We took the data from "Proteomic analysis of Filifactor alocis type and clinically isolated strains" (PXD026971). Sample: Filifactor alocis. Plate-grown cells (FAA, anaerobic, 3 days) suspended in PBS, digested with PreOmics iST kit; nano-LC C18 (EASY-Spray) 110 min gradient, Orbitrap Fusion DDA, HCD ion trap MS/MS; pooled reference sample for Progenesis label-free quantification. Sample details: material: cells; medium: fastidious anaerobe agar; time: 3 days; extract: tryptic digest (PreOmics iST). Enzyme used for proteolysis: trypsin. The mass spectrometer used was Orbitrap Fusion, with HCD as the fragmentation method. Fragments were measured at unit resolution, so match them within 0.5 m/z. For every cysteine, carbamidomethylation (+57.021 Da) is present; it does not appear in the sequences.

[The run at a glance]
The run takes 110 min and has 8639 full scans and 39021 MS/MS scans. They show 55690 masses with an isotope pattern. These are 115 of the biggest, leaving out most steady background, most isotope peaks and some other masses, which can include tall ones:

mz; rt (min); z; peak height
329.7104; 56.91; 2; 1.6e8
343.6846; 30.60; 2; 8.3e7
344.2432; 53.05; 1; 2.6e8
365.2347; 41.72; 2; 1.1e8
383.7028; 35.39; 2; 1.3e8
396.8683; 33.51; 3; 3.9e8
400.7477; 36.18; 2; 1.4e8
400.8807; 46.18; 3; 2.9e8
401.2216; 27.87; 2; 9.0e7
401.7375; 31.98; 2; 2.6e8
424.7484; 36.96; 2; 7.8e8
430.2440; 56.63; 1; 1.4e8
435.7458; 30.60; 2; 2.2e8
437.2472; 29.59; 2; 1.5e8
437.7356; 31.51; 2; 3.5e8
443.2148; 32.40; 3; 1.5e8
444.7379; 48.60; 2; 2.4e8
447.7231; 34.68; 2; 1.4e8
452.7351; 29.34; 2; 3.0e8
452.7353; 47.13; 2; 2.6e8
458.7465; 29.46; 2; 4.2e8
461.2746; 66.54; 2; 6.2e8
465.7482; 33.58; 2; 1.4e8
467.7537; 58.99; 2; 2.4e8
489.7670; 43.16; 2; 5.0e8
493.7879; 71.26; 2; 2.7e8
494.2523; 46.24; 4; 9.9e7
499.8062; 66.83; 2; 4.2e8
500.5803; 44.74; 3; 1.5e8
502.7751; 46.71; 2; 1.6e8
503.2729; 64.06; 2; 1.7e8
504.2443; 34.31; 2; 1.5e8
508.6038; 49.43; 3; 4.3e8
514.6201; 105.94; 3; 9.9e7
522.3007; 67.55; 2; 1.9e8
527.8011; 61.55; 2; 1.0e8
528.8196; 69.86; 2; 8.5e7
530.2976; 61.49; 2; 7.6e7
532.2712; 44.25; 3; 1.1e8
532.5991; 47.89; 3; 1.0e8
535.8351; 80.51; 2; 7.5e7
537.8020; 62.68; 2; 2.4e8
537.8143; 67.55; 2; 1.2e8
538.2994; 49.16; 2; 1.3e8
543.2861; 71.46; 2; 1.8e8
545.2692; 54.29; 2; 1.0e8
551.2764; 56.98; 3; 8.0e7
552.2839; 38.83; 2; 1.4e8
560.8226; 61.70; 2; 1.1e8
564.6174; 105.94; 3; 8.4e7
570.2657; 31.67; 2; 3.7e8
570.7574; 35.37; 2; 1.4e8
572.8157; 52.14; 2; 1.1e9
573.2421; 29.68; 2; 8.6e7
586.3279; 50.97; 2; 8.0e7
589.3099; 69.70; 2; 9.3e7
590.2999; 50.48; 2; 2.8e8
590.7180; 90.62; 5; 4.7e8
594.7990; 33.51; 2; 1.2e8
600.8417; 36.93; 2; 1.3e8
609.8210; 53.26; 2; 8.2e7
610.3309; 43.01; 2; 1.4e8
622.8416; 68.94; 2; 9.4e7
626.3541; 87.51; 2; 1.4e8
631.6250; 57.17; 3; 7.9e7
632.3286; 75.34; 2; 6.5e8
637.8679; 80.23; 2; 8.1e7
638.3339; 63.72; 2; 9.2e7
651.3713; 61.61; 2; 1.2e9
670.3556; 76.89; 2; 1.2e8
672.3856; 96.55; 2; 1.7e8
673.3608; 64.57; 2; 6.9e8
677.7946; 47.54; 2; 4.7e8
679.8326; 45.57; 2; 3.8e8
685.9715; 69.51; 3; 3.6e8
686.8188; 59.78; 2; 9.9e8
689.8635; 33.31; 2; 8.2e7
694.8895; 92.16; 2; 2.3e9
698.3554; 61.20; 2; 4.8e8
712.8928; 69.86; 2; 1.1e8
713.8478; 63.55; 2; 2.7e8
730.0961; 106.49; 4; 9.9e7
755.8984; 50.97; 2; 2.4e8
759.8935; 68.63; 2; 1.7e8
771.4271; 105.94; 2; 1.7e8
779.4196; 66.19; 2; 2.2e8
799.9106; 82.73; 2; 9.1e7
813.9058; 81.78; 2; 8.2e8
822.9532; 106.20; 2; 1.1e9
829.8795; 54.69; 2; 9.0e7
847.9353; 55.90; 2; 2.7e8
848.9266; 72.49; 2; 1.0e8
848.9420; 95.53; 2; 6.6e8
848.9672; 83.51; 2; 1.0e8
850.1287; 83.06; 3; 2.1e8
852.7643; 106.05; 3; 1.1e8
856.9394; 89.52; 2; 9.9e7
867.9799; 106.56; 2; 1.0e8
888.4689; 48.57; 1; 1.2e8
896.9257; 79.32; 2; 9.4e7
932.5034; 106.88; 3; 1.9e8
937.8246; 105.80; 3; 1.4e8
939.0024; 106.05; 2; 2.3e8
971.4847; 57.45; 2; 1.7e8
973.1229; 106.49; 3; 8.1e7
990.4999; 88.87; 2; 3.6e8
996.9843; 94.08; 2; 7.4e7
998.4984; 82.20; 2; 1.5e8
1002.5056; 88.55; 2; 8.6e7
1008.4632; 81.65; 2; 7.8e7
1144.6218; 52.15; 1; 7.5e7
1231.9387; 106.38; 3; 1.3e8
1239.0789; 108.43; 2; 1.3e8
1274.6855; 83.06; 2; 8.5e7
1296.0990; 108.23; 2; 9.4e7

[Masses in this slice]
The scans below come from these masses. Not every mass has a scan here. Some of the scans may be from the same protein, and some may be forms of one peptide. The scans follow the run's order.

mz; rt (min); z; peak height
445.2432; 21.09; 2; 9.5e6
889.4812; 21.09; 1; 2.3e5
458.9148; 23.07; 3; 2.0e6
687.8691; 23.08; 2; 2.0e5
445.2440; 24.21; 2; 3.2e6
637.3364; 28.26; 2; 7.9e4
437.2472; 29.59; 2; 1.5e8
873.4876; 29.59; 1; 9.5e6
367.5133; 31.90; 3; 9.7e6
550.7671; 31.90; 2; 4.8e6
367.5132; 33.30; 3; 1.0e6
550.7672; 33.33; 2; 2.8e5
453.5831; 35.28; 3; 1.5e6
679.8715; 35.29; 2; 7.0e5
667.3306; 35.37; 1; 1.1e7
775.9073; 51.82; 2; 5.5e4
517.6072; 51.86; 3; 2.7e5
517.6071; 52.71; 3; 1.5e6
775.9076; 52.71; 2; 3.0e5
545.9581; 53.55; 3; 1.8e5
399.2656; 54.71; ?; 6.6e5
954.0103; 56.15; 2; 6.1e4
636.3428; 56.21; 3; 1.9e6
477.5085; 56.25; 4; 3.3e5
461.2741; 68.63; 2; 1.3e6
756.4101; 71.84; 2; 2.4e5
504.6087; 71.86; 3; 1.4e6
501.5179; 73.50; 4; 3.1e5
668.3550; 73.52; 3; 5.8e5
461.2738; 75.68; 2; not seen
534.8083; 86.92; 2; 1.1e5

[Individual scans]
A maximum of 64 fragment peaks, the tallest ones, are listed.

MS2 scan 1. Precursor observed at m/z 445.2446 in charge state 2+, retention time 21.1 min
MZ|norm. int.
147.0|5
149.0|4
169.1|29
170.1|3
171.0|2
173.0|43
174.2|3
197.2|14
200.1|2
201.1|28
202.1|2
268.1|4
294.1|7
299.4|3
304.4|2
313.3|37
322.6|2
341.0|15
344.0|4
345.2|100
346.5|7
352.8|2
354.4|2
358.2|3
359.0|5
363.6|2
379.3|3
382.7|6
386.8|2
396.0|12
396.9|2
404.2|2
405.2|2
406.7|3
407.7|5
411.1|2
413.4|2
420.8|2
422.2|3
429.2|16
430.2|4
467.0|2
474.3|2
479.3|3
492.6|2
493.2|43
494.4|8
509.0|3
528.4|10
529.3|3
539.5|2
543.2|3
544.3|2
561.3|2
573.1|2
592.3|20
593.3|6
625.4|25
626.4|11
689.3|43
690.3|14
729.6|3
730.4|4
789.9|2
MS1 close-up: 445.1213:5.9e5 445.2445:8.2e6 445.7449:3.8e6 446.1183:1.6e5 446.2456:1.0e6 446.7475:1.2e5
Fragment ions: y1 +K = 147.0 | y2 +M(ox) = 294.1 | y3 +Q = 422.2 | y4 +A = 493.2 | y5 +V = 592.3 | y6 +P = 689.3 | y6(2+) = 345.2 | y7(2+) +T = 396.0 | b2 +VT = 201.1 | y3-H2O = 404.2 | a2 = 173.0 | y4 M+1 = 494.4 | y5 M+1 = 593.3 | y6 M+1 = 690.3
ID: VTPVAQM(ox)K 99%
From: Copper amine oxidase domain protein (HMPREF0389_01225, D6GSY8)

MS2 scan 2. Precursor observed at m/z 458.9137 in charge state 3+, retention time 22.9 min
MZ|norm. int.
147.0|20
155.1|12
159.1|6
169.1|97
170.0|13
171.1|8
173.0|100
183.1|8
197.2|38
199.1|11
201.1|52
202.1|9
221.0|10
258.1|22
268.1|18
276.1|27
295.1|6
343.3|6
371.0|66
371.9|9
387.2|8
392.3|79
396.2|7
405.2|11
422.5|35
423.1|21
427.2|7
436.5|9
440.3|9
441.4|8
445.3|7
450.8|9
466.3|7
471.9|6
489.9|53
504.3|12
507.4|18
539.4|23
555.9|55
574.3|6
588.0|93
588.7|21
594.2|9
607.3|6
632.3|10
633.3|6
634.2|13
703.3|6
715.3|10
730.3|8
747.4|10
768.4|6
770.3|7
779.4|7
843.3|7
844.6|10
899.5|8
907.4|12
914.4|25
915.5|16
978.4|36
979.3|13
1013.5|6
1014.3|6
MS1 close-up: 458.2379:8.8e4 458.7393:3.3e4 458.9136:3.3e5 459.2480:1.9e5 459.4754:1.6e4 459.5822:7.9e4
Compared with scan 1, the neutral mass is about 485.24 Da heavier. Recurring here: that scan's b2 and y1. Shifted by that mass, divided by the ion's charge: scan 1's y2 to 779.4 (y6 here), y3 to 907.4 (y7 here), y4 to 978.4 (y8 here), y6(2+) to 588.0 (y10(2+) here).
Fragment ions: y1 +K = 147.0 | y2 +E = 276.1 | y3 +E = 405.2 | y4 +V = 504.3 | y5 +K = 632.3 | y6 +M(ox) = 779.4 | y7 +Q = 907.4 | y8 +A = 978.4 | y8(2+) = 489.9 | y9(2+) +V = 539.4 | y10(2+) +P = 588.0 | y10(3+) = 392.3 | b2 +VT = 201.1 | b8(2+) = 436.5 | y2-H2O = 258.1 | y7-H2O(2+) = 445.3 | b2-H2O = 183.1 | b8-H2O(2+) = 427.2 | a2 = 173.0 | y8 M+1 = 979.3
ID: VTPVAQM(ox)KVEEK 99%
From: Copper amine oxidase domain protein (HMPREF0389_01225, D6GSY8)

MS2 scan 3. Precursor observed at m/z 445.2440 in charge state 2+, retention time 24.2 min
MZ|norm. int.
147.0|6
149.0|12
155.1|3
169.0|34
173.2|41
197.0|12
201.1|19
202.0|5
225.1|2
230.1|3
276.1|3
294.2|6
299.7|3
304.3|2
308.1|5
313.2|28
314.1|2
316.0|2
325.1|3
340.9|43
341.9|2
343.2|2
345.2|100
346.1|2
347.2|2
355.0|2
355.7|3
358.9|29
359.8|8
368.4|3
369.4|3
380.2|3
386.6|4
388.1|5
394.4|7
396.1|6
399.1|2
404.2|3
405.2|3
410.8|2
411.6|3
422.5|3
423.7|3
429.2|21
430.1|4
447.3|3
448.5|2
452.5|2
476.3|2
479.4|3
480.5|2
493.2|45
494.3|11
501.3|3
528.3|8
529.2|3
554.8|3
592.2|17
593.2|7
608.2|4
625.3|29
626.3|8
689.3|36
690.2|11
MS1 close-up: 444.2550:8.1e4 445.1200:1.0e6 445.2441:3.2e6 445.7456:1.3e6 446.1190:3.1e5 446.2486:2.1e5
Same precursor as scan 1, but 3 min later. Shared peaks include scan 1's b2, y1, y2, y4, y5, y6 and y6(2+).
Fragment ions: y1 +K = 147.0 | y2 +M(ox) = 294.2 | y4 +AQ = 493.2 | y5 +V = 592.2 | y6 +P = 689.3 | y6(2+) = 345.2 | b2 +VT = 201.1 | y2-H2O = 276.1 | y3-NH3 = 405.2 | a2 = 173.2 | y4 M+1 = 494.3 | y5 M+1 = 593.2 | y6 M+1 = 690.2
ID: VTPVAQM(ox)K 99%
From: Copper amine oxidase domain protein (HMPREF0389_01225, D6GSY8)

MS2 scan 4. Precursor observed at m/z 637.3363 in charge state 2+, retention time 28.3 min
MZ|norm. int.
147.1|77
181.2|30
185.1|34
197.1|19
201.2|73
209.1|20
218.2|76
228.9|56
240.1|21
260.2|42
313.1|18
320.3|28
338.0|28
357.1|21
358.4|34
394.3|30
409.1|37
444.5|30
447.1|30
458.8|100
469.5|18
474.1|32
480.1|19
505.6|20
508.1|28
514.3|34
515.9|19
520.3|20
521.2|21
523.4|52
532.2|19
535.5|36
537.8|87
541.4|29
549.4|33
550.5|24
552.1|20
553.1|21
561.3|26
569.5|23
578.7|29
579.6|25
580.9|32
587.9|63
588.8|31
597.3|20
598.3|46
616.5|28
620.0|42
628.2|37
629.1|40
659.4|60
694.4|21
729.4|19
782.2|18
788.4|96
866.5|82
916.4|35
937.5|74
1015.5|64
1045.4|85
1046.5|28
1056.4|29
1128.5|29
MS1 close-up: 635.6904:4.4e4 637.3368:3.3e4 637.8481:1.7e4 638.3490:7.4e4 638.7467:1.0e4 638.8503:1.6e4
Fragment ions: y1 +K = 147.1 | y2 +A = 218.2 | y5 +GGD = 447.1 | y7 +VL = 659.4 | y8 +E = 788.4 | y9 +K = 916.4 | y9(2+) = 458.8 | y10 +E = 1045.4 | y10(2+) = 523.4 | y11(2+) +E = 587.9 | b2 +VE = 228.9 | b10 = 1056.4 | b5-H2O = 597.3 | b5-NH3 = 598.3 | b8-H2O = 866.5 | a2 = 201.2 | prec-H2O(2+) = 628.2 | prec-NH3(2+) = 629.1 | y10 M+1 = 1046.5
ID: VEEKEVLGGDAK 99%
From: Copper amine oxidase domain protein (HMPREF0389_01225, D6GSY8)

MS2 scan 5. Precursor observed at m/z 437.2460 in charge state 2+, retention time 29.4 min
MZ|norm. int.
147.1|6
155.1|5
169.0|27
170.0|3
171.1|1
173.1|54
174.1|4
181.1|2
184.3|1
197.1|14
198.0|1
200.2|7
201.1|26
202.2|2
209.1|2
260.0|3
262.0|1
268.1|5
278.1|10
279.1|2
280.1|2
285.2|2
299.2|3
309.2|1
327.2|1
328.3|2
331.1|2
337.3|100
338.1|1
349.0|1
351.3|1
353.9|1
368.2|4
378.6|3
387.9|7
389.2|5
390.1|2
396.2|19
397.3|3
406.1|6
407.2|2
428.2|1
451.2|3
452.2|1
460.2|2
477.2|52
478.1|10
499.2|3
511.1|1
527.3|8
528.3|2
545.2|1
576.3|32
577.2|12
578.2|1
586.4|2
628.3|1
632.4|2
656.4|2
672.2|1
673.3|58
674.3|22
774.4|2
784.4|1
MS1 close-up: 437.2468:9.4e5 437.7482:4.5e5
Compared with scan 3, this peptide measures about 16.00 Da lighter. Shared peaks include that scan's b2 and y1. Shifted by that mass, divided by the ion's charge: that scan's y2 to 278.1, y4 to 477.2, y5 to 576.3, y6 to 673.3, y6(2+) to 337.3.
Fragment ions: y1 +K = 147.1 | y2 +M = 278.1 | y3 +Q = 406.1 | y4 +A = 477.2 | y5 +V = 576.3 | y6 +P = 673.3 | y6(2+) = 337.3 | y7 +T = 774.4 | b2 +VT = 201.1 | y2-H2O = 260.0 | y3-NH3 = 389.2 | y4-NH3 = 460.2 | a2 = 173.1 | y3-NH3 M+1 = 390.1 | y3 M+1 = 407.2 | y4 M+1 = 478.1 | y5 M+1 = 577.2 | y6 M+1 = 674.3
ID: VTPVAQMK 99%
From: Copper amine oxidase domain protein (HMPREF0389_01225, D6GSY8)

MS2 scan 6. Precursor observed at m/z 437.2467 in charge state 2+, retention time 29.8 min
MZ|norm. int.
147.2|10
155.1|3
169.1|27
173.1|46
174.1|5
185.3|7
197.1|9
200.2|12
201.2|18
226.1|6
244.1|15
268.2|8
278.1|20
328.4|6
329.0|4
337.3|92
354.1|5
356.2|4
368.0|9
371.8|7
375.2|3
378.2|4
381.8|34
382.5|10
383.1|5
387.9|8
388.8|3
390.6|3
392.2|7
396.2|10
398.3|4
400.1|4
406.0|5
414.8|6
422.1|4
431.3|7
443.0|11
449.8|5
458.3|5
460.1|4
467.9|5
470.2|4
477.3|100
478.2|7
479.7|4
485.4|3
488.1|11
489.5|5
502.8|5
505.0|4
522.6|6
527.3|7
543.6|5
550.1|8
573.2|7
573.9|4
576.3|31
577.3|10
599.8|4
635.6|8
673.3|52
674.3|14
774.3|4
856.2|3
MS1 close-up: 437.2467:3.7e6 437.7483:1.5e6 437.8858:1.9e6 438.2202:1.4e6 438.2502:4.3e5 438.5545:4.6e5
Same precursor as scan 5 and at about the same time. Recurring here: that scan's b2, y1, y2, y4, y5, y6 and y6(2+).
Fragment ions: y1 +K = 147.2 | y2 +M = 278.1 | y4 +AQ = 477.3 | y5 +V = 576.3 | y6 +P = 673.3 | y6(2+) = 337.3 | b2 +VT = 201.2 | a2 = 173.1 | y4 M+1 = 478.2 | y5 M+1 = 577.3 | y6 M+1 = 674.3
ID: VTPVAQMK 99%
From: Copper amine oxidase domain protein (HMPREF0389_01225, D6GSY8)

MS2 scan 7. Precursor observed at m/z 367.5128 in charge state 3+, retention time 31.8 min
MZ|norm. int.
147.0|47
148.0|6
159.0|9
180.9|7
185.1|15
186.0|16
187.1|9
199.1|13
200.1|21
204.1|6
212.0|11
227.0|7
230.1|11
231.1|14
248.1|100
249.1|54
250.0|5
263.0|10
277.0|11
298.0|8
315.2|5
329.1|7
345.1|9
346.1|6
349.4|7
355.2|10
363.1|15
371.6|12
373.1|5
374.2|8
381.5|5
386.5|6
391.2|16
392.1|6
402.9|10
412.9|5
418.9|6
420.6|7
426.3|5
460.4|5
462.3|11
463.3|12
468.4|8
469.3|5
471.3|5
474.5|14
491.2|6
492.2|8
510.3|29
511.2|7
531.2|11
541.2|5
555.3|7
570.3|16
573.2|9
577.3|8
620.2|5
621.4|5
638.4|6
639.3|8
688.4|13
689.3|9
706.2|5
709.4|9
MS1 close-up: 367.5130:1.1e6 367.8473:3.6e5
Fragment ions: y1 +K = 147.0 | y2 +T = 248.1 | y3 +D = 363.1 | y4 +F = 510.3 | y5 +K = 638.4 | y6 +A = 709.4 | y6(2+) = 355.2 | b2 +FE = 277.0 | b4 +DA = 463.3 | y2-H2O = 230.1 | y3-H2O = 345.1 | b5-H2O = 573.2 | y4 M+1 = 511.2
ID: FEDAKFDTK 99%
From: Copper amine oxidase domain protein (HMPREF0389_01225, D6GSY8)

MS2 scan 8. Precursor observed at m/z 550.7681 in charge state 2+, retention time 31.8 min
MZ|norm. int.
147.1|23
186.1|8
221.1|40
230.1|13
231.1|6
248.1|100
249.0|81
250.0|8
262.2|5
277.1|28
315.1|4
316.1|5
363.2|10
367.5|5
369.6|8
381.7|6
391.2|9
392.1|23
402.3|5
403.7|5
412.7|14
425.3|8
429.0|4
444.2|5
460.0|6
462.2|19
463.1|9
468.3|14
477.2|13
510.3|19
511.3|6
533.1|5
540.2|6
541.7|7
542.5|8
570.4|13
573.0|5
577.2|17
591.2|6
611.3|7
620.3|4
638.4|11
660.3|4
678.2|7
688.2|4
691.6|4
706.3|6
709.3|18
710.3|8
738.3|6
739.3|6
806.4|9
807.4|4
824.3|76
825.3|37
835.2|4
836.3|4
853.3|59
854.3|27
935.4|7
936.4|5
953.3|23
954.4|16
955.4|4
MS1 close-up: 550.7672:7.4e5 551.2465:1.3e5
Same neutral mass as scan 7, at another charge and at about the same time. The peaks in common include scan 7's b2, y1, y2, y3, y4, y5 and y6.
Fragment ions: y1 +K = 147.1 | y2 +T = 248.1 | y3 +D = 363.2 | y4 +F = 510.3 | y5 +K = 638.4 | y6 +A = 709.3 | y7 +D = 824.3 | y7(2+) = 412.7 | y8 +E = 953.3 | y8(2+) = 477.2 | b2 +FE = 277.1 | b3 +D = 392.1 | b5 +AK = 591.2 | b6 +F = 738.3 | b7 +D = 853.3 | b8 +T = 954.4 | y2-H2O = 230.1 | y5-H2O = 620.3 | y7-H2O = 806.4 | y8-H2O = 935.4 | y8-H2O(2+) = 468.3 | b7-H2O = 835.2 | prec-H2O(2+) = 541.7 | y4 M+1 = 511.3 | y6 M+1 = 710.3 | y7 M+1 = 825.3 | b7 M+1 = 854.3 | b8 M+1 = 955.4
ID: FEDAKFDTK 99%
From: Copper amine oxidase domain protein (HMPREF0389_01225, D6GSY8)

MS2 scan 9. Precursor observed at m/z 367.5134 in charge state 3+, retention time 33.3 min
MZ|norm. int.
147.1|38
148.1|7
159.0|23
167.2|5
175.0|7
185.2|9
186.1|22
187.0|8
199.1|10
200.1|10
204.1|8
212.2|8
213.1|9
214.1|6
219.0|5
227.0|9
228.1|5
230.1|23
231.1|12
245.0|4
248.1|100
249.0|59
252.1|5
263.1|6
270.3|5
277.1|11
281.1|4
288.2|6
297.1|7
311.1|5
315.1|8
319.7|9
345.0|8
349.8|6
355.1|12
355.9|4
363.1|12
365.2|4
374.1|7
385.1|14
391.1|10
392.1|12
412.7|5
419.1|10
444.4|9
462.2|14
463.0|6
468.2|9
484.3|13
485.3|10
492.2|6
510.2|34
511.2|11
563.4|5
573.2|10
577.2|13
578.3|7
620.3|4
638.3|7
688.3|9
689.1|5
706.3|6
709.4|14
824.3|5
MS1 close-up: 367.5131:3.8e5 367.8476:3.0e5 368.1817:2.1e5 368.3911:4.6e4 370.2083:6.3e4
Same precursor as scan 7. Recurring here: that scan's b2, y1, y2, y3, y4, y5, y6 and y6(2+).
Fragment ions: y1 +K = 147.1 | y2 +T = 248.1 | y3 +D = 363.1 | y4 +F = 510.2 | y5 +K = 638.3 | y5(2+) = 319.7 | y6 +A = 709.4 | y6(2+) = 355.1 | y7(2+) +D = 412.7 | b2 +FE = 277.1 | b3 +D = 392.1 | y2-H2O = 230.1 | y4-H2O = 492.2 | y5-H2O = 620.3 | b3-H2O = 374.1 | b5-H2O = 573.2 | y4 M+1 = 511.2
ID: FEDAKFDTK 99%
From: Copper amine oxidase domain protein (HMPREF0389_01225, D6GSY8)

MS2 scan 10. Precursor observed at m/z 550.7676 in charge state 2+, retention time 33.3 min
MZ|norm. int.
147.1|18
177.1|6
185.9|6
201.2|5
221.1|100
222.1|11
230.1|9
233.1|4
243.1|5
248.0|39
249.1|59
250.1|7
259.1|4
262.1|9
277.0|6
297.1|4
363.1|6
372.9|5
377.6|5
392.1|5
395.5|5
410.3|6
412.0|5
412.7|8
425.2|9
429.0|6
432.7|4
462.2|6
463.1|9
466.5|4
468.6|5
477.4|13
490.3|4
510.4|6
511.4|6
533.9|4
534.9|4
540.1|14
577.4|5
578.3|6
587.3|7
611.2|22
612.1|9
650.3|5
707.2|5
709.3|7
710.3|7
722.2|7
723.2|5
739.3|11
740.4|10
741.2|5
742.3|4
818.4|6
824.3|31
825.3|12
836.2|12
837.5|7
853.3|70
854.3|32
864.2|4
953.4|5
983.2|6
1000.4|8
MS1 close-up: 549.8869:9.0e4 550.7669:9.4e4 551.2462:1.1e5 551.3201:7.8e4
The same precursor as scan 8, but 2 min later. Shared peaks include scan 8's y1, y2, y3, y6, y7, y7(2+), y8 and y8(2+).
Fragment ions: y1 +K = 147.1 | y2 +T = 248.0 | y3 +D = 363.1 | y6 +AKF = 709.3 | y7 +D = 824.3 | y7(2+) = 412.7 | y8 +E = 953.4 | y8(2+) = 477.4 | b2 +FE = 277.0 | b3 +D = 392.1 | b4 +A = 463.1 | b7 +KFD = 853.3 | y2-H2O = 230.1 | b2-H2O = 259.1 | b7-NH3 = 836.2 | a2 = 249.1 | y7 M+1 = 825.3 | b7 M+1 = 854.3
ID: FEDAKFDTK 99%
From: Copper amine oxidase domain protein (HMPREF0389_01225, D6GSY8)

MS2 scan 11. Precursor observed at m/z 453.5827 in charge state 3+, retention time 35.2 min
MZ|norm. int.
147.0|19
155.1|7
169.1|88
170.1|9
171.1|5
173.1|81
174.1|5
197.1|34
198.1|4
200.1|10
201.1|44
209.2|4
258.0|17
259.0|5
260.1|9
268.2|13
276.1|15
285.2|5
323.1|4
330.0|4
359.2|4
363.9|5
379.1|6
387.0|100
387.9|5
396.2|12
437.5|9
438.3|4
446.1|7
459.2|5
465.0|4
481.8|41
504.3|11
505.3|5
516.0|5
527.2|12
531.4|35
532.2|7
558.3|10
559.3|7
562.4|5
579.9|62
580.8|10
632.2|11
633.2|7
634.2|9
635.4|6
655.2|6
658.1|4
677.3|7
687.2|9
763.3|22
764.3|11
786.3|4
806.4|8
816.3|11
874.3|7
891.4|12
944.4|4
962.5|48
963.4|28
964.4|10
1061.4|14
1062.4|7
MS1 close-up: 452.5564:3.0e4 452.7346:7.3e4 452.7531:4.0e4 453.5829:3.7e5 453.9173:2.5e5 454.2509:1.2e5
Compared with scan 2, the neutral mass is about 15.99 Da lighter. Shared peaks include that scan's b2, y1, y2, y4 and y5. Shifted by that mass, divided by the ion's charge: that scan's y6 to 763.3, y7 to 891.4, y8 to 962.5, y8(2+) to 481.8, y9(2+) to 531.4.
Fragment ions: y1 +K = 147.0 | y2 +E = 276.1 | y4 +VE = 504.3 | y5 +K = 632.2 | y6 +M = 763.3 | y7 +Q = 891.4 | y7(2+) = 446.1 | y8 +A = 962.5 | y8(2+) = 481.8 | y9 +V = 1061.4 | y9(2+) = 531.4 | y10(2+) +P = 579.9 | y10(3+) = 387.0 | b2 +VT = 201.1 | y2-H2O = 258.0 | y8-H2O = 944.4 | b4-H2O = 379.1 | a2 = 173.1 | y4 M+1 = 505.3 | y6 M+1 = 764.3 | y8 M+1 = 963.4 | y9 M+1 = 1062.4
ID: VTPVAQMKVEEK 99%
From: Copper amine oxidase domain protein (HMPREF0389_01225, D6GSY8)

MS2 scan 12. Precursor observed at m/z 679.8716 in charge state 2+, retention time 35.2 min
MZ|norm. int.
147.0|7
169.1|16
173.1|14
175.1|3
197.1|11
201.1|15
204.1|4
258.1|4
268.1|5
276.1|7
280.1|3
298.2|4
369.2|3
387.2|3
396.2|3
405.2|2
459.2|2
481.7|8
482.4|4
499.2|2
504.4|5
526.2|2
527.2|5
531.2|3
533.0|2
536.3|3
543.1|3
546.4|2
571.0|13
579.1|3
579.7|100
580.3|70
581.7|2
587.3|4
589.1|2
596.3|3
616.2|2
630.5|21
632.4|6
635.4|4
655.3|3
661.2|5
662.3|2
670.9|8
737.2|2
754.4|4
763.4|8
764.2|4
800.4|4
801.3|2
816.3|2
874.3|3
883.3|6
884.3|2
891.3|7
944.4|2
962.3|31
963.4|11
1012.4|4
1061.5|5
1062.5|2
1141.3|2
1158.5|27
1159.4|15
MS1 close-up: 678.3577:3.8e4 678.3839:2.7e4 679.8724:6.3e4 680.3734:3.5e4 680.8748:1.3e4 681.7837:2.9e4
The same neutral mass as scan 11, in a different charge state and at about the same time. The peaks in common include that scan's y5, y6, y7, y8, y8(2+), y9, y9(2+) and y10(2+).
Fragment ions: y1 +K = 147.0 | y2 +E = 276.1 | y3 +E = 405.2 | y4 +V = 504.4 | y5 +K = 632.4 | y6 +M = 763.4 | y7 +Q = 891.3 | y8 +A = 962.3 | y8(2+) = 481.7 | y9 +V = 1061.5 | y9(2+) = 531.2 | y10 +P = 1158.5 | y10(2+) = 579.7 | y11(2+) +T = 630.5 | b2 +VT = 201.1 | b3 +P = 298.2 | b6 +VAQ = 596.3 | y2-H2O = 258.1 | y3-H2O = 387.2 | y7-NH3 = 874.3 | y8-H2O = 944.4 | y10-H2O(2+) = 571.0 | b3-H2O = 280.1 | a2 = 173.1 | a4 = 369.2 | prec-H2O(2+) = 670.9 | y6 M+1 = 764.2 | y8 M+1 = 963.4 | y9 M+1 = 1062.5 | y10 M+1 = 1159.4
ID: VTPVAQMKVEEK 99%
From: Copper amine oxidase domain protein (HMPREF0389_01225, D6GSY8)

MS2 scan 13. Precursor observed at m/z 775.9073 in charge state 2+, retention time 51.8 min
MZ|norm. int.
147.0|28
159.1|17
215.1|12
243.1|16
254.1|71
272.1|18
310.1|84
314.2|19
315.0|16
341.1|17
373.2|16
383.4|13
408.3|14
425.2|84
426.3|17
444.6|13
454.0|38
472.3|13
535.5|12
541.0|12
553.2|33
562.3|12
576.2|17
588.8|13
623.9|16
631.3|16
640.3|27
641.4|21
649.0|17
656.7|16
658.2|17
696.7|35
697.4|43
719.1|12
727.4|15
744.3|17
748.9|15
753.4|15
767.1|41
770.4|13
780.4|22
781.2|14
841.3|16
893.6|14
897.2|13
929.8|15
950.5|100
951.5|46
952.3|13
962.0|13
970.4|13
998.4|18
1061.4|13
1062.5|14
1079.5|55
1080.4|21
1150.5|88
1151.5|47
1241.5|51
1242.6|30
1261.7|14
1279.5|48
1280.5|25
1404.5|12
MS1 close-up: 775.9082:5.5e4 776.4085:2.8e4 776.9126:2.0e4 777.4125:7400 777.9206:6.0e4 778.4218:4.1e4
Fragment ions: y1 +K = 147.0 | y2 +Y = 310.1 | y3 +D = 425.2 | y4 +K = 553.2 | y6 +NI = 780.4 | y8 +GI = 950.5 | y9 +E = 1079.5 | y10 +A = 1150.5 | y11 +E = 1279.5 | y12(2+) +I = 696.7 | b2 +GT = 159.1 | b3 +I = 272.1 | b7 = 658.2 | b10 +INI = 998.4 | b12 +KD = 1241.5 | b13 +Y = 1404.5 | y9-NH3 = 1062.5 | b3-H2O = 254.1 | a4 = 373.2 | y11(2+) or b7-H2O = 640.3 | prec-H2O(2+) = 767.1 | y3 M+1 = 426.3 | y6 M+1 = 781.2 | y8 M+1 = 951.5 | y9 M+1 = 1080.4 | y10 M+1 = 1151.5 | b12 M+1 = 1242.6 | y11 M+1 = 1280.5
ID: GTIEAEGINIKDYK 99%
From: Copper amine oxidase domain protein (HMPREF0389_01225, D6GSY8)

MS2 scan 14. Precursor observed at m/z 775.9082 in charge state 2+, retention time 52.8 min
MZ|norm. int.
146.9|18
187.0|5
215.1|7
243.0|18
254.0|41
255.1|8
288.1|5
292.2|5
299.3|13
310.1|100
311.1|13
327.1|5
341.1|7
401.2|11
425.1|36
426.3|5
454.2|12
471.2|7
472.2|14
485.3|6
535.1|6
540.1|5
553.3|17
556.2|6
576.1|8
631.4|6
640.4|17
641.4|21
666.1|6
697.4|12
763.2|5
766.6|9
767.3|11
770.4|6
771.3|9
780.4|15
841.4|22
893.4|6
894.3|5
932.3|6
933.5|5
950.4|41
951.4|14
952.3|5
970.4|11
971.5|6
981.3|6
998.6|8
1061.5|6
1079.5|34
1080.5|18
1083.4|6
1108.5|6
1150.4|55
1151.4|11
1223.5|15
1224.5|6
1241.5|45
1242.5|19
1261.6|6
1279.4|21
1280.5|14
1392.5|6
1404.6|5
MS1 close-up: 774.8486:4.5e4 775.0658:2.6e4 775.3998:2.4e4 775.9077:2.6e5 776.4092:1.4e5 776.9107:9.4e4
The same precursor as scan 13. The peaks in common include that scan's y2, y3, y4, y6, y8, y9, y10 and y11.
Fragment ions: y1 +K = 146.9 | y2 +Y = 310.1 | y3 +D = 425.1 | y4 +K = 553.3 | y5 +I = 666.1 | y6 +N = 780.4 | y7 +I = 893.4 | y8 +G = 950.4 | y9 +E = 1079.5 | y9(2+) = 540.1 | y10 +A = 1150.4 | y11 +E = 1279.4 | y11(2+) = 640.4 | y12 +I = 1392.5 | b4 = 401.2 | b5 +A = 472.2 | b8 +EGI = 771.3 | b10 +NI = 998.6 | b12 +KD = 1241.5 | b13 +Y = 1404.6 | y2-H2O = 292.2 | y4-H2O = 535.1 | y6-NH3 = 763.2 | y9-H2O = 1061.5 | y11-H2O = 1261.6 | y11-H2O(2+) = 631.4 | b3-H2O = 254.0 | b5-H2O = 454.2 | b10-NH3 = 981.3 | b11-H2O = 1108.5 | b12-H2O = 1223.5 | a10 = 970.4 | prec-H2O(2+) = 766.6 | y8 M+1 = 951.4 | y9 M+1 = 1080.5 | y10 M+1 = 1151.4 | b12 M+1 = 1242.5 | y11 M+1 = 1280.5
ID: GTIEAEGINIKDYK 99%
From: Copper amine oxidase domain protein (HMPREF0389_01225, D6GSY8)

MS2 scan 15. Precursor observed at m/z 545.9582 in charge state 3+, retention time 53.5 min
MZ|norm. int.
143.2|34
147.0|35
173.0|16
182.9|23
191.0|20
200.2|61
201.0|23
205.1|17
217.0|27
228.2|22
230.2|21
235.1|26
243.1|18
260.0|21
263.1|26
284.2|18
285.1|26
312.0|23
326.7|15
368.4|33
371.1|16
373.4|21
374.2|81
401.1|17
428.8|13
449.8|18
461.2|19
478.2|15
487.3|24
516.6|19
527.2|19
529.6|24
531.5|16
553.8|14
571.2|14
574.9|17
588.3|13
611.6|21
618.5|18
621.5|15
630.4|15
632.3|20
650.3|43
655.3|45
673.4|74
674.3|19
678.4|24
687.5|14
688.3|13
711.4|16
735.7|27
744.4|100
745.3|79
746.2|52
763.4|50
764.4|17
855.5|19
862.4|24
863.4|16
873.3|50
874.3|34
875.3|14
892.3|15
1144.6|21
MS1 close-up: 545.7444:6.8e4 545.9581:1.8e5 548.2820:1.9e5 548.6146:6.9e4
Fragment ions: y1 +K = 147.0 | y3 +NI = 374.2 | y4 +I = 487.3 | y6 +EG = 673.4 | y7 +A = 744.4 | y8 +E = 873.3 | y11 +GTI = 1144.6 | y13(2+) +TK = 687.5 | b2 +FD = 263.1 | b6 = 650.3 | b7 +I = 763.4 | y2-NH3 = 243.1 | y6-H2O = 655.3 | a2 = 235.1 | b6-H2O or b12(2+) = 632.3 | y6 M+1 = 674.3 | b7 M+1 = 764.4 | y8 M+1 = 874.3
ID: FDTKGTIEAEGINIK 99%
From: Copper amine oxidase domain protein (HMPREF0389_01225, D6GSY8)

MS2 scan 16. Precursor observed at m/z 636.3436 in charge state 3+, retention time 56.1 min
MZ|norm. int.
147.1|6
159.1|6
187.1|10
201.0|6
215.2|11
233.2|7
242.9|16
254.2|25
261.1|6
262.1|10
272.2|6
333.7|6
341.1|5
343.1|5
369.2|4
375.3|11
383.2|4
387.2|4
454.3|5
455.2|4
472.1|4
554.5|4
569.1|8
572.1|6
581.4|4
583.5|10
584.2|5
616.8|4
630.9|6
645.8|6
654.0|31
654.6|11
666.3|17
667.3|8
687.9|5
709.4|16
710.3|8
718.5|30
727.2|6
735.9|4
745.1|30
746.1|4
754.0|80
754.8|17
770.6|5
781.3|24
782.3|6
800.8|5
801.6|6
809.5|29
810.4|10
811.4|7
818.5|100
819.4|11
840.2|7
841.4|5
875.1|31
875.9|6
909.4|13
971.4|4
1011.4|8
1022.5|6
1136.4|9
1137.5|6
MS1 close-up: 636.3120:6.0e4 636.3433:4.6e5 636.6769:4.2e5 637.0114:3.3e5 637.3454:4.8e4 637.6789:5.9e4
Compared with scan 14, the neutral mass is about 356.21 Da heavier. Recurring here: scan 14's b5 and y1. Shifted by that mass: scan 14's y2 to 666.3 (y5 here), y3 to 781.3 (y6 here), y4 to 909.4 (y7 here), y5 to 1022.5 (y8 here), y6 to 1136.4 (y9 here).
Fragment ions: y1 +K = 147.1 | y2 +D = 262.1 | y3 +L = 375.3 | y5 +YK = 666.3 | y5(2+) = 333.7 | y6 +D = 781.3 | y7 +K = 909.4 | y8 +I = 1022.5 | y9 +N = 1136.4 | y9(2+) = 569.1 | y11(2+) +GI = 654.0 | y12(2+) +E = 718.5 | y13(2+) +A = 754.0 | y14(2+) +E = 818.5 | y15(2+) +I = 875.1 | b2 +GT = 159.1 | b3 +I = 272.2 | b5 +EA = 472.1 | y12-H2O(2+) = 709.4 | y14-H2O(2+) = 809.5 | b4-H2O = 383.2 | y5 M+1 = 667.3 | y6 M+1 = 782.3 | y9 M+1 = 1137.5
ID: GTIEAEGINIKDYKLDK 99%
From: Copper amine oxidase domain protein (HMPREF0389_01225, D6GSY8)

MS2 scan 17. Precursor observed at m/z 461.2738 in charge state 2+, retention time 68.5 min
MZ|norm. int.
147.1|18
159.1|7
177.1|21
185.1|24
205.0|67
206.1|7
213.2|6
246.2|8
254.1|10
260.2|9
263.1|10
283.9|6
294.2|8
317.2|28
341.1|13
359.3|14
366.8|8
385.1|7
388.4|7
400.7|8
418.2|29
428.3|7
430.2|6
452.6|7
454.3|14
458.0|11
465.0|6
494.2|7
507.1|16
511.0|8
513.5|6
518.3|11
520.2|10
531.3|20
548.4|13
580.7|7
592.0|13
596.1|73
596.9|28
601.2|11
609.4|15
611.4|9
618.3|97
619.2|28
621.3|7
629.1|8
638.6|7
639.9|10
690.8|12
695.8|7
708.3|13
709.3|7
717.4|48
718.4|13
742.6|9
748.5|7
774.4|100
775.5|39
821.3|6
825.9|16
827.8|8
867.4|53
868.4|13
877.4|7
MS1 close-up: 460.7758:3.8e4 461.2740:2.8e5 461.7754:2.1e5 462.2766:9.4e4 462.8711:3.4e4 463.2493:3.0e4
Fragment ions: y1 +K = 147.1 | y2 +L = 260.2 | y3 +G = 317.2 | y4 +T = 418.2 | y5 +L = 531.3 | y6 +S = 618.3 | y7 +V = 717.4 | y7(2+) = 359.3 | y8 +G = 774.4 | b2 +FG = 205.0 | a2 = 177.1 | y6 M+1 = 619.2 | y7 M+1 = 718.4
ID: FGVSLTGLK 99%
From: Copper amine oxidase domain protein (HMPREF0389_01225, D6GSY8)

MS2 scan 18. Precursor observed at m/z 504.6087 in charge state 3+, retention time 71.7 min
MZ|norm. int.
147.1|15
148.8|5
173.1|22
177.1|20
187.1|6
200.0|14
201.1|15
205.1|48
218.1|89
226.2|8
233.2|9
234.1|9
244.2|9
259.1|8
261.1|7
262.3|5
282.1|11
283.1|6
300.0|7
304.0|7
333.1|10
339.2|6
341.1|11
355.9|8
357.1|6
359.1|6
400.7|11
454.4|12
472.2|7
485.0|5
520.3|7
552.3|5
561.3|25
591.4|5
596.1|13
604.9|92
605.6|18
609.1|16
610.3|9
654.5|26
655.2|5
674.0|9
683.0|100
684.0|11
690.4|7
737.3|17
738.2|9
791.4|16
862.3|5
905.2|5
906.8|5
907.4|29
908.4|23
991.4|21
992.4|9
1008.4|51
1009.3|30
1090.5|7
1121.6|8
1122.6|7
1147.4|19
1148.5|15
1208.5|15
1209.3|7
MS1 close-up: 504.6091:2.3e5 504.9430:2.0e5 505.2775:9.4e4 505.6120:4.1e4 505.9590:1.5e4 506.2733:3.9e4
Against scan 17, this peptide measures about 590.27 Da heavier. The peaks in common include that scan's b2 and y1. Moved by the same mass, divided by the ion's charge: scan 17's y3 to 907.4 (y8 here), y4 to 1008.4 (y9 here), y5 to 1121.6 (y10 here), y6 to 1208.5 (y11 here), y7(2+) to 654.5 (y12(2+) here).
Fragment ions: y1 +K = 147.1 | y2 +A = 218.1 | y3 +D = 333.1 | y5 +FE = 609.1 | y6 +K = 737.3 | y8 +GL = 907.4 | y8(2+) = 454.4 | y9 +T = 1008.4 | y10 +L = 1121.6 | y10(2+) = 561.3 | y11 +S = 1208.5 | y11(2+) = 604.9 | y12(2+) +V = 654.5 | y13(2+) +G = 683.0 | b2 +FG = 205.1 | b3 +V = 304.0 | y2-H2O = 200.0 | y2-NH3 = 201.1 | y9-NH3 = 991.4 | y10-H2O(2+) = 552.3 | b2-H2O = 187.1 | a2 = 177.1 | y6 M+1 = 738.2 | y9-NH3 M+1 = 992.4 | y9 M+1 = 1009.3 | y10 M+1 = 1122.6 | y11 M+1 = 1209.3
ID: FGVSLTGLKFEDAK 99%
From: Copper amine oxidase domain protein (HMPREF0389_01225, D6GSY8)

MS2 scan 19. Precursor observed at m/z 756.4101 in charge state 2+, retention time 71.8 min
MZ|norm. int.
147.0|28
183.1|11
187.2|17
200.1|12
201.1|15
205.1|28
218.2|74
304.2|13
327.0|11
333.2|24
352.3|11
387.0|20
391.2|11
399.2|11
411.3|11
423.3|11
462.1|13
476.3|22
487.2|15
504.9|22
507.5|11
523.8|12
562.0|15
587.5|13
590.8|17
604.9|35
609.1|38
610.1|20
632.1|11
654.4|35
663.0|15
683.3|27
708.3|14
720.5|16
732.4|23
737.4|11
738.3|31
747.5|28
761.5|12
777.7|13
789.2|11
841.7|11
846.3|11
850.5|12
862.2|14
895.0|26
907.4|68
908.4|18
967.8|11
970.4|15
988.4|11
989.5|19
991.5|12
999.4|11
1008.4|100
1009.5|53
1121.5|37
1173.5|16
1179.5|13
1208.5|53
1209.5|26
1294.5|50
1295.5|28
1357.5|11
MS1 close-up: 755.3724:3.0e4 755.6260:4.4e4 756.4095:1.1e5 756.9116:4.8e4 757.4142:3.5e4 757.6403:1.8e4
The same neutral mass as scan 18, in a different charge state and at about the same time. Recurring here: that scan's y5, y6, y8, y9, y10, y11, y11(2+) and y12(2+).
Fragment ions: y1 +K = 147.0 | y2 +A = 218.2 | y3 +D = 333.2 | y4 +E = 462.1 | y5 +F = 609.1 | y6 +K = 737.4 | y7 +L = 850.5 | y8 +G = 907.4 | y9 +T = 1008.4 | y9(2+) = 504.9 | y10 +L = 1121.5 | y11 +S = 1208.5 | y11(2+) = 604.9 | y12(2+) +V = 654.4 | b2 +FG = 205.1 | b3 +V = 304.2 | b4 +S = 391.2 | b11 = 1179.5 | b12 +D = 1294.5 | y2-H2O = 200.1 | y9-NH3 = 991.5 | a5 = 476.3 | b13(2+) or y13(2+) = 683.3 | prec-H2O(2+) = 747.5 | y5 M+1 = 610.1 | y8 M+1 = 908.4 | y9 M+1 = 1009.5 | y11 M+1 = 1209.5 | b12 M+1 = 1295.5
ID: FGVSLTGLKFEDAK 99%
From: Copper amine oxidase domain protein (HMPREF0389_01225, D6GSY8)

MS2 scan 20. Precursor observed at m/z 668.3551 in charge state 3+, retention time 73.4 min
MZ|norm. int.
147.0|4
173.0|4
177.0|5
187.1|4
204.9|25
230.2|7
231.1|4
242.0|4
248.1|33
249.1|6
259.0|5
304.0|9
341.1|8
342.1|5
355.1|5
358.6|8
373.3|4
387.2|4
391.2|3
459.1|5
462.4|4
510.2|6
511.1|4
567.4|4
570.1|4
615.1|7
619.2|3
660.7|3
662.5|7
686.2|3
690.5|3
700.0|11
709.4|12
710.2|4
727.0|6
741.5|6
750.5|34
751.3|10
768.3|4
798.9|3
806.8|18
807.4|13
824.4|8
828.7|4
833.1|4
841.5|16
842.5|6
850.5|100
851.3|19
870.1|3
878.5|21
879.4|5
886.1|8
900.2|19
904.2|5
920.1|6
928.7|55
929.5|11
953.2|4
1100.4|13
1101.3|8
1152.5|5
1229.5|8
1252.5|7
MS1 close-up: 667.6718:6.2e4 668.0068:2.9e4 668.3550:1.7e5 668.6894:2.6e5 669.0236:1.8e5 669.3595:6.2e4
Relative to scan 19, this peptide measures about 491.24 Da heavier. Recurring here: scan 19's b2, b3, b4 and y1. Moved by the same mass, divided by the ion's charge: that scan's y2 to 709.4 (y6 here), y3 to 824.4 (y7 here), y4 to 953.2 (y8 here), y5 to 1100.4 (y9 here), y9(2+) to 750.5 (y13(2+) here).
Fragment ions: y1 +K = 147.0 | y2 +T = 248.1 | y4 +FD = 510.2 | y6 +AK = 709.4 | y6(2+) = 355.1 | y7 +D = 824.4 | y8 +E = 953.2 | y9 +F = 1100.4 | y12(2+) +GLK = 700.0 | y13(2+) +T = 750.5 | y14(2+) +L = 806.8 | y15(2+) +S = 850.5 | y16(2+) +V = 900.2 | y17(2+) +G = 928.7 | b2 +FG = 204.9 | b3 +V = 304.0 | b4 +S = 391.2 | b16(2+) = 878.5 | y15-H2O(2+) = 841.5 | b2-H2O = 187.1 | a2 = 177.0 | y6 M+1 = 710.2 | y9 M+1 = 1101.3
ID: FGVSLTGLKFEDAKFDTK 99%
From: Copper amine oxidase domain protein (HMPREF0389_01225, D6GSY8)

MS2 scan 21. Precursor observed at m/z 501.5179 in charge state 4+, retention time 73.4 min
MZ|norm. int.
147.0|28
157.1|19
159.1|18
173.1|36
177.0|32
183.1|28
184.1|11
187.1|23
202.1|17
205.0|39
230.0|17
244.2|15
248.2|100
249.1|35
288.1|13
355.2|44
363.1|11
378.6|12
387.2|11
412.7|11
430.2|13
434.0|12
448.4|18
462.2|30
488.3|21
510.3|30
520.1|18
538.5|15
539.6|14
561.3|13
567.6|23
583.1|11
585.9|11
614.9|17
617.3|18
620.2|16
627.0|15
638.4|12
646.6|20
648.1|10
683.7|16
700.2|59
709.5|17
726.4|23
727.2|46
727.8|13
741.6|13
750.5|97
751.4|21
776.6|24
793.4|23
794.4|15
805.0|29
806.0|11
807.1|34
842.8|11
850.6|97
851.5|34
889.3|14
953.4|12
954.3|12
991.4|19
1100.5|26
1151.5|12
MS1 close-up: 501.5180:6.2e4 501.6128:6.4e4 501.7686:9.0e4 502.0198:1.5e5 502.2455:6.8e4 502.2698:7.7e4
Same neutral mass as scan 20, at another charge and at about the same time. The peaks in common include scan 20's y6, y6(2+), y8, y9, y12(2+), y13(2+), y14(2+) and y15(2+).
Fragment ions: y1 +K = 147.0 | y2 +T = 248.2 | y3 +D = 363.1 | y4 +F = 510.3 | y5 +K = 638.4 | y6 +A = 709.5 | y6(2+) = 355.2 | y7(2+) +D = 412.7 | y8 +E = 953.4 | y9 +F = 1100.5 | y10(2+) +K = 614.9 | y12(2+) +GL = 700.2 | y13(2+) +T = 750.5 | y14(2+) +L = 807.1 | y15(2+) +S = 850.6 | y15(3+) = 567.6 | b2 +FG = 205.0 | b12(2+) = 648.1 | b2-H2O = 187.1 | a2 = 177.0
ID: FGVSLTGLKFEDAKFDTK 99%
From: Copper amine oxidase domain protein (HMPREF0389_01225, D6GSY8)

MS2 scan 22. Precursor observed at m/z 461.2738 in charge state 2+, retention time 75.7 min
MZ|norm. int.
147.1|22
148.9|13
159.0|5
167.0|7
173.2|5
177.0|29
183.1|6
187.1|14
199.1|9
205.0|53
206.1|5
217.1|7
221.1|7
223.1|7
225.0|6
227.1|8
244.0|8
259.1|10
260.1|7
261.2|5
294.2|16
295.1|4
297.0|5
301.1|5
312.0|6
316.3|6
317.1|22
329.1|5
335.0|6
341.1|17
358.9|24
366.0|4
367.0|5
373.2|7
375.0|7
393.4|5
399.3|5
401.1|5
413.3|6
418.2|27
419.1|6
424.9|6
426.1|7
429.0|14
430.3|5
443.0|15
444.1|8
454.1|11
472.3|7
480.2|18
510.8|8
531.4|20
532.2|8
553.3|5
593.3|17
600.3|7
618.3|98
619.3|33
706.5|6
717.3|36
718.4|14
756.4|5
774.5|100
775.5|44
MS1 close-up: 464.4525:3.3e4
The same precursor as scan 17, but 7 min later. Shared peaks include scan 17's y1, y2, y3, y4, y5, y6, y7 and y8.
Fragment ions: y1 +K = 147.1 | y2 +L = 260.1 | y3 +G = 317.1 | y4 +T = 418.2 | y5 +L = 531.4 | y6 +S = 618.3 | y7 +V = 717.3 | y8 +G = 774.5 | b2 +FG = 205.0 | y6-H2O = 600.3 | y8-H2O = 756.4 | b2-H2O = 187.1 | b4-H2O = 373.2 | a2 = 177.0 | y4 M+1 = 419.1 | y5 M+1 = 532.2 | y6 M+1 = 619.3 | y7 M+1 = 718.4
ID: FGVSLTGLK 99%
From: Copper amine oxidase domain protein (HMPREF0389_01225, D6GSY8)

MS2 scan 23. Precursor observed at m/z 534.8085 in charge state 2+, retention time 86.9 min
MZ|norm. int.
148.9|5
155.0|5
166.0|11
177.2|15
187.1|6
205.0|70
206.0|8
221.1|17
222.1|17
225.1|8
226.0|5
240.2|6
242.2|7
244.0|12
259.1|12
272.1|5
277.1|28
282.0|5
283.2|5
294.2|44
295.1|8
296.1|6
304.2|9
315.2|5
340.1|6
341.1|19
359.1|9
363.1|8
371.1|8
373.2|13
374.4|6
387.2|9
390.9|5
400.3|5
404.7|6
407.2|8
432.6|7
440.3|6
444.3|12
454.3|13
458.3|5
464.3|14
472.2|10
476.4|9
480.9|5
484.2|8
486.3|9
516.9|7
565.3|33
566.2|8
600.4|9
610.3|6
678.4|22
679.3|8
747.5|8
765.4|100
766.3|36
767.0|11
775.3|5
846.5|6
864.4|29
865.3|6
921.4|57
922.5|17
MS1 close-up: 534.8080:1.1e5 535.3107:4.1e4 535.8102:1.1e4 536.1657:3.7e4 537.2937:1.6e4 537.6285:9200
Compared with scan 17, this peptide measures about 147.07 Da heavier. The peaks in common include scan 17's b2. Shifted by that mass: that scan's y1 to 294.2 (y2 here), y2 to 407.2 (y3 here), y3 to 464.3 (y4 here), y4 to 565.3 (y5 here), y5 to 678.4 (y6 here).
Fragment ions: y1 +F = 166.0 | y2 +K = 294.2 | y3 +L = 407.2 | y4 +G = 464.3 | y5 +T = 565.3 | y5(2+) = 283.2 | y6 +L = 678.4 | y7 +S = 765.4 | y8 +V = 864.4 | y9 +G = 921.4 | b2 +FG = 205.0 | b3 +V = 304.2 | b8 = 775.3 | y2-NH3 = 277.1 | y8-H2O = 846.5 | b2-H2O = 187.1 | b4-H2O = 373.2 | b5-H2O = 486.3 | a2 = 177.2 | a4 = 363.1 | y5 M+1 = 566.2 | y6 M+1 = 679.3 | y7 M+1 = 766.3 | y8 M+1 = 865.3 | y9 M+1 = 922.5
ID: FGVSLTGLKF 99%
From: Copper amine oxidase domain protein (HMPREF0389_01225, D6GSY8)

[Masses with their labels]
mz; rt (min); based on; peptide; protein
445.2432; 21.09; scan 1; VTPVAQM(ox)K; Copper amine oxidase domain protein (D6GSY8)
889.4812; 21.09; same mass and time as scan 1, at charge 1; VTPVAQM(ox)K; Copper amine oxidase domain protein (D6GSY8)
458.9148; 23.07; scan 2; VTPVAQM(ox)KVEEK; Copper amine oxidase domain protein (D6GSY8)
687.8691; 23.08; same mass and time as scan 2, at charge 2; VTPVAQM(ox)KVEEK; Copper amine oxidase domain protein (D6GSY8)
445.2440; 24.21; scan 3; VTPVAQM(ox)K; Copper amine oxidase domain protein (D6GSY8)
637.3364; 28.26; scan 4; VEEKEVLGGDAK; Copper amine oxidase domain protein (D6GSY8)
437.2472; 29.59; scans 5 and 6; VTPVAQMK; Copper amine oxidase domain protein (D6GSY8)
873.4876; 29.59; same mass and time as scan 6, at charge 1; VTPVAQMK; Copper amine oxidase domain protein (D6GSY8)
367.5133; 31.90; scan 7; FEDAKFDTK; Copper amine oxidase domain protein (D6GSY8)
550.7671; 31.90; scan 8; FEDAKFDTK; Copper amine oxidase domain protein (D6GSY8)
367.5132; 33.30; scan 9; FEDAKFDTK; Copper amine oxidase domain protein (D6GSY8)
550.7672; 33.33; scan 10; FEDAKFDTK; Copper amine oxidase domain protein (D6GSY8)
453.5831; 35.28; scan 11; VTPVAQMKVEEK; Copper amine oxidase domain protein (D6GSY8)
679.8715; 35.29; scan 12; VTPVAQMKVEEK; Copper amine oxidase domain protein (D6GSY8)
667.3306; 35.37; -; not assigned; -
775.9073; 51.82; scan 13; GTIEAEGINIKDYK; Copper amine oxidase domain protein (D6GSY8)
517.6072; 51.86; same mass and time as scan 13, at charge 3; GTIEAEGINIKDYK; Copper amine oxidase domain protein (D6GSY8)
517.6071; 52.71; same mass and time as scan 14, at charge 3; GTIEAEGINIKDYK; Copper amine oxidase domain protein (D6GSY8)
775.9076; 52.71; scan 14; GTIEAEGINIKDYK; Copper amine oxidase domain protein (D6GSY8)
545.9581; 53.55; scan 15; FDTKGTIEAEGINIK; Copper amine oxidase domain protein (D6GSY8)
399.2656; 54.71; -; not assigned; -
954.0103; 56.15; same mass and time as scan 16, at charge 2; GTIEAEGINIKDYKLDK; Copper amine oxidase domain protein (D6GSY8)
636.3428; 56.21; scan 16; GTIEAEGINIKDYKLDK; Copper amine oxidase domain protein (D6GSY8)
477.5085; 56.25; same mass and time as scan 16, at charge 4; GTIEAEGINIKDYKLDK; Copper amine oxidase domain protein (D6GSY8)
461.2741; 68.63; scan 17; FGVSLTGLK; Copper amine oxidase domain protein (D6GSY8)
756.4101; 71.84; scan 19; FGVSLTGLKFEDAK; Copper amine oxidase domain protein (D6GSY8)
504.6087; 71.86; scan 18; FGVSLTGLKFEDAK; Copper amine oxidase domain protein (D6GSY8)
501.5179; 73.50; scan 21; FGVSLTGLKFEDAKFDTK; Copper amine oxidase domain protein (D6GSY8)
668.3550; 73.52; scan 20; FGVSLTGLKFEDAKFDTK; Copper amine oxidase domain protein (D6GSY8)
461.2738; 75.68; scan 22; FGVSLTGLK; Copper amine oxidase domain protein (D6GSY8)
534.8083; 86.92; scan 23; FGVSLTGLKF; Copper amine oxidase domain protein (D6GSY8)

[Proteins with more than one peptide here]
- Scans 1, 2, 3, 4, 5, 6, 7, 8, 9, 10, 11, 12, 13, 14, 15, 16, 17, 18, 19, 20, 21, 22 and 23: 11 peptides of Copper amine oxidase domain protein (HMPREF0389_01225, D6GSY8). These scans cover residues 414-433 and 455-489 of its 732 residues.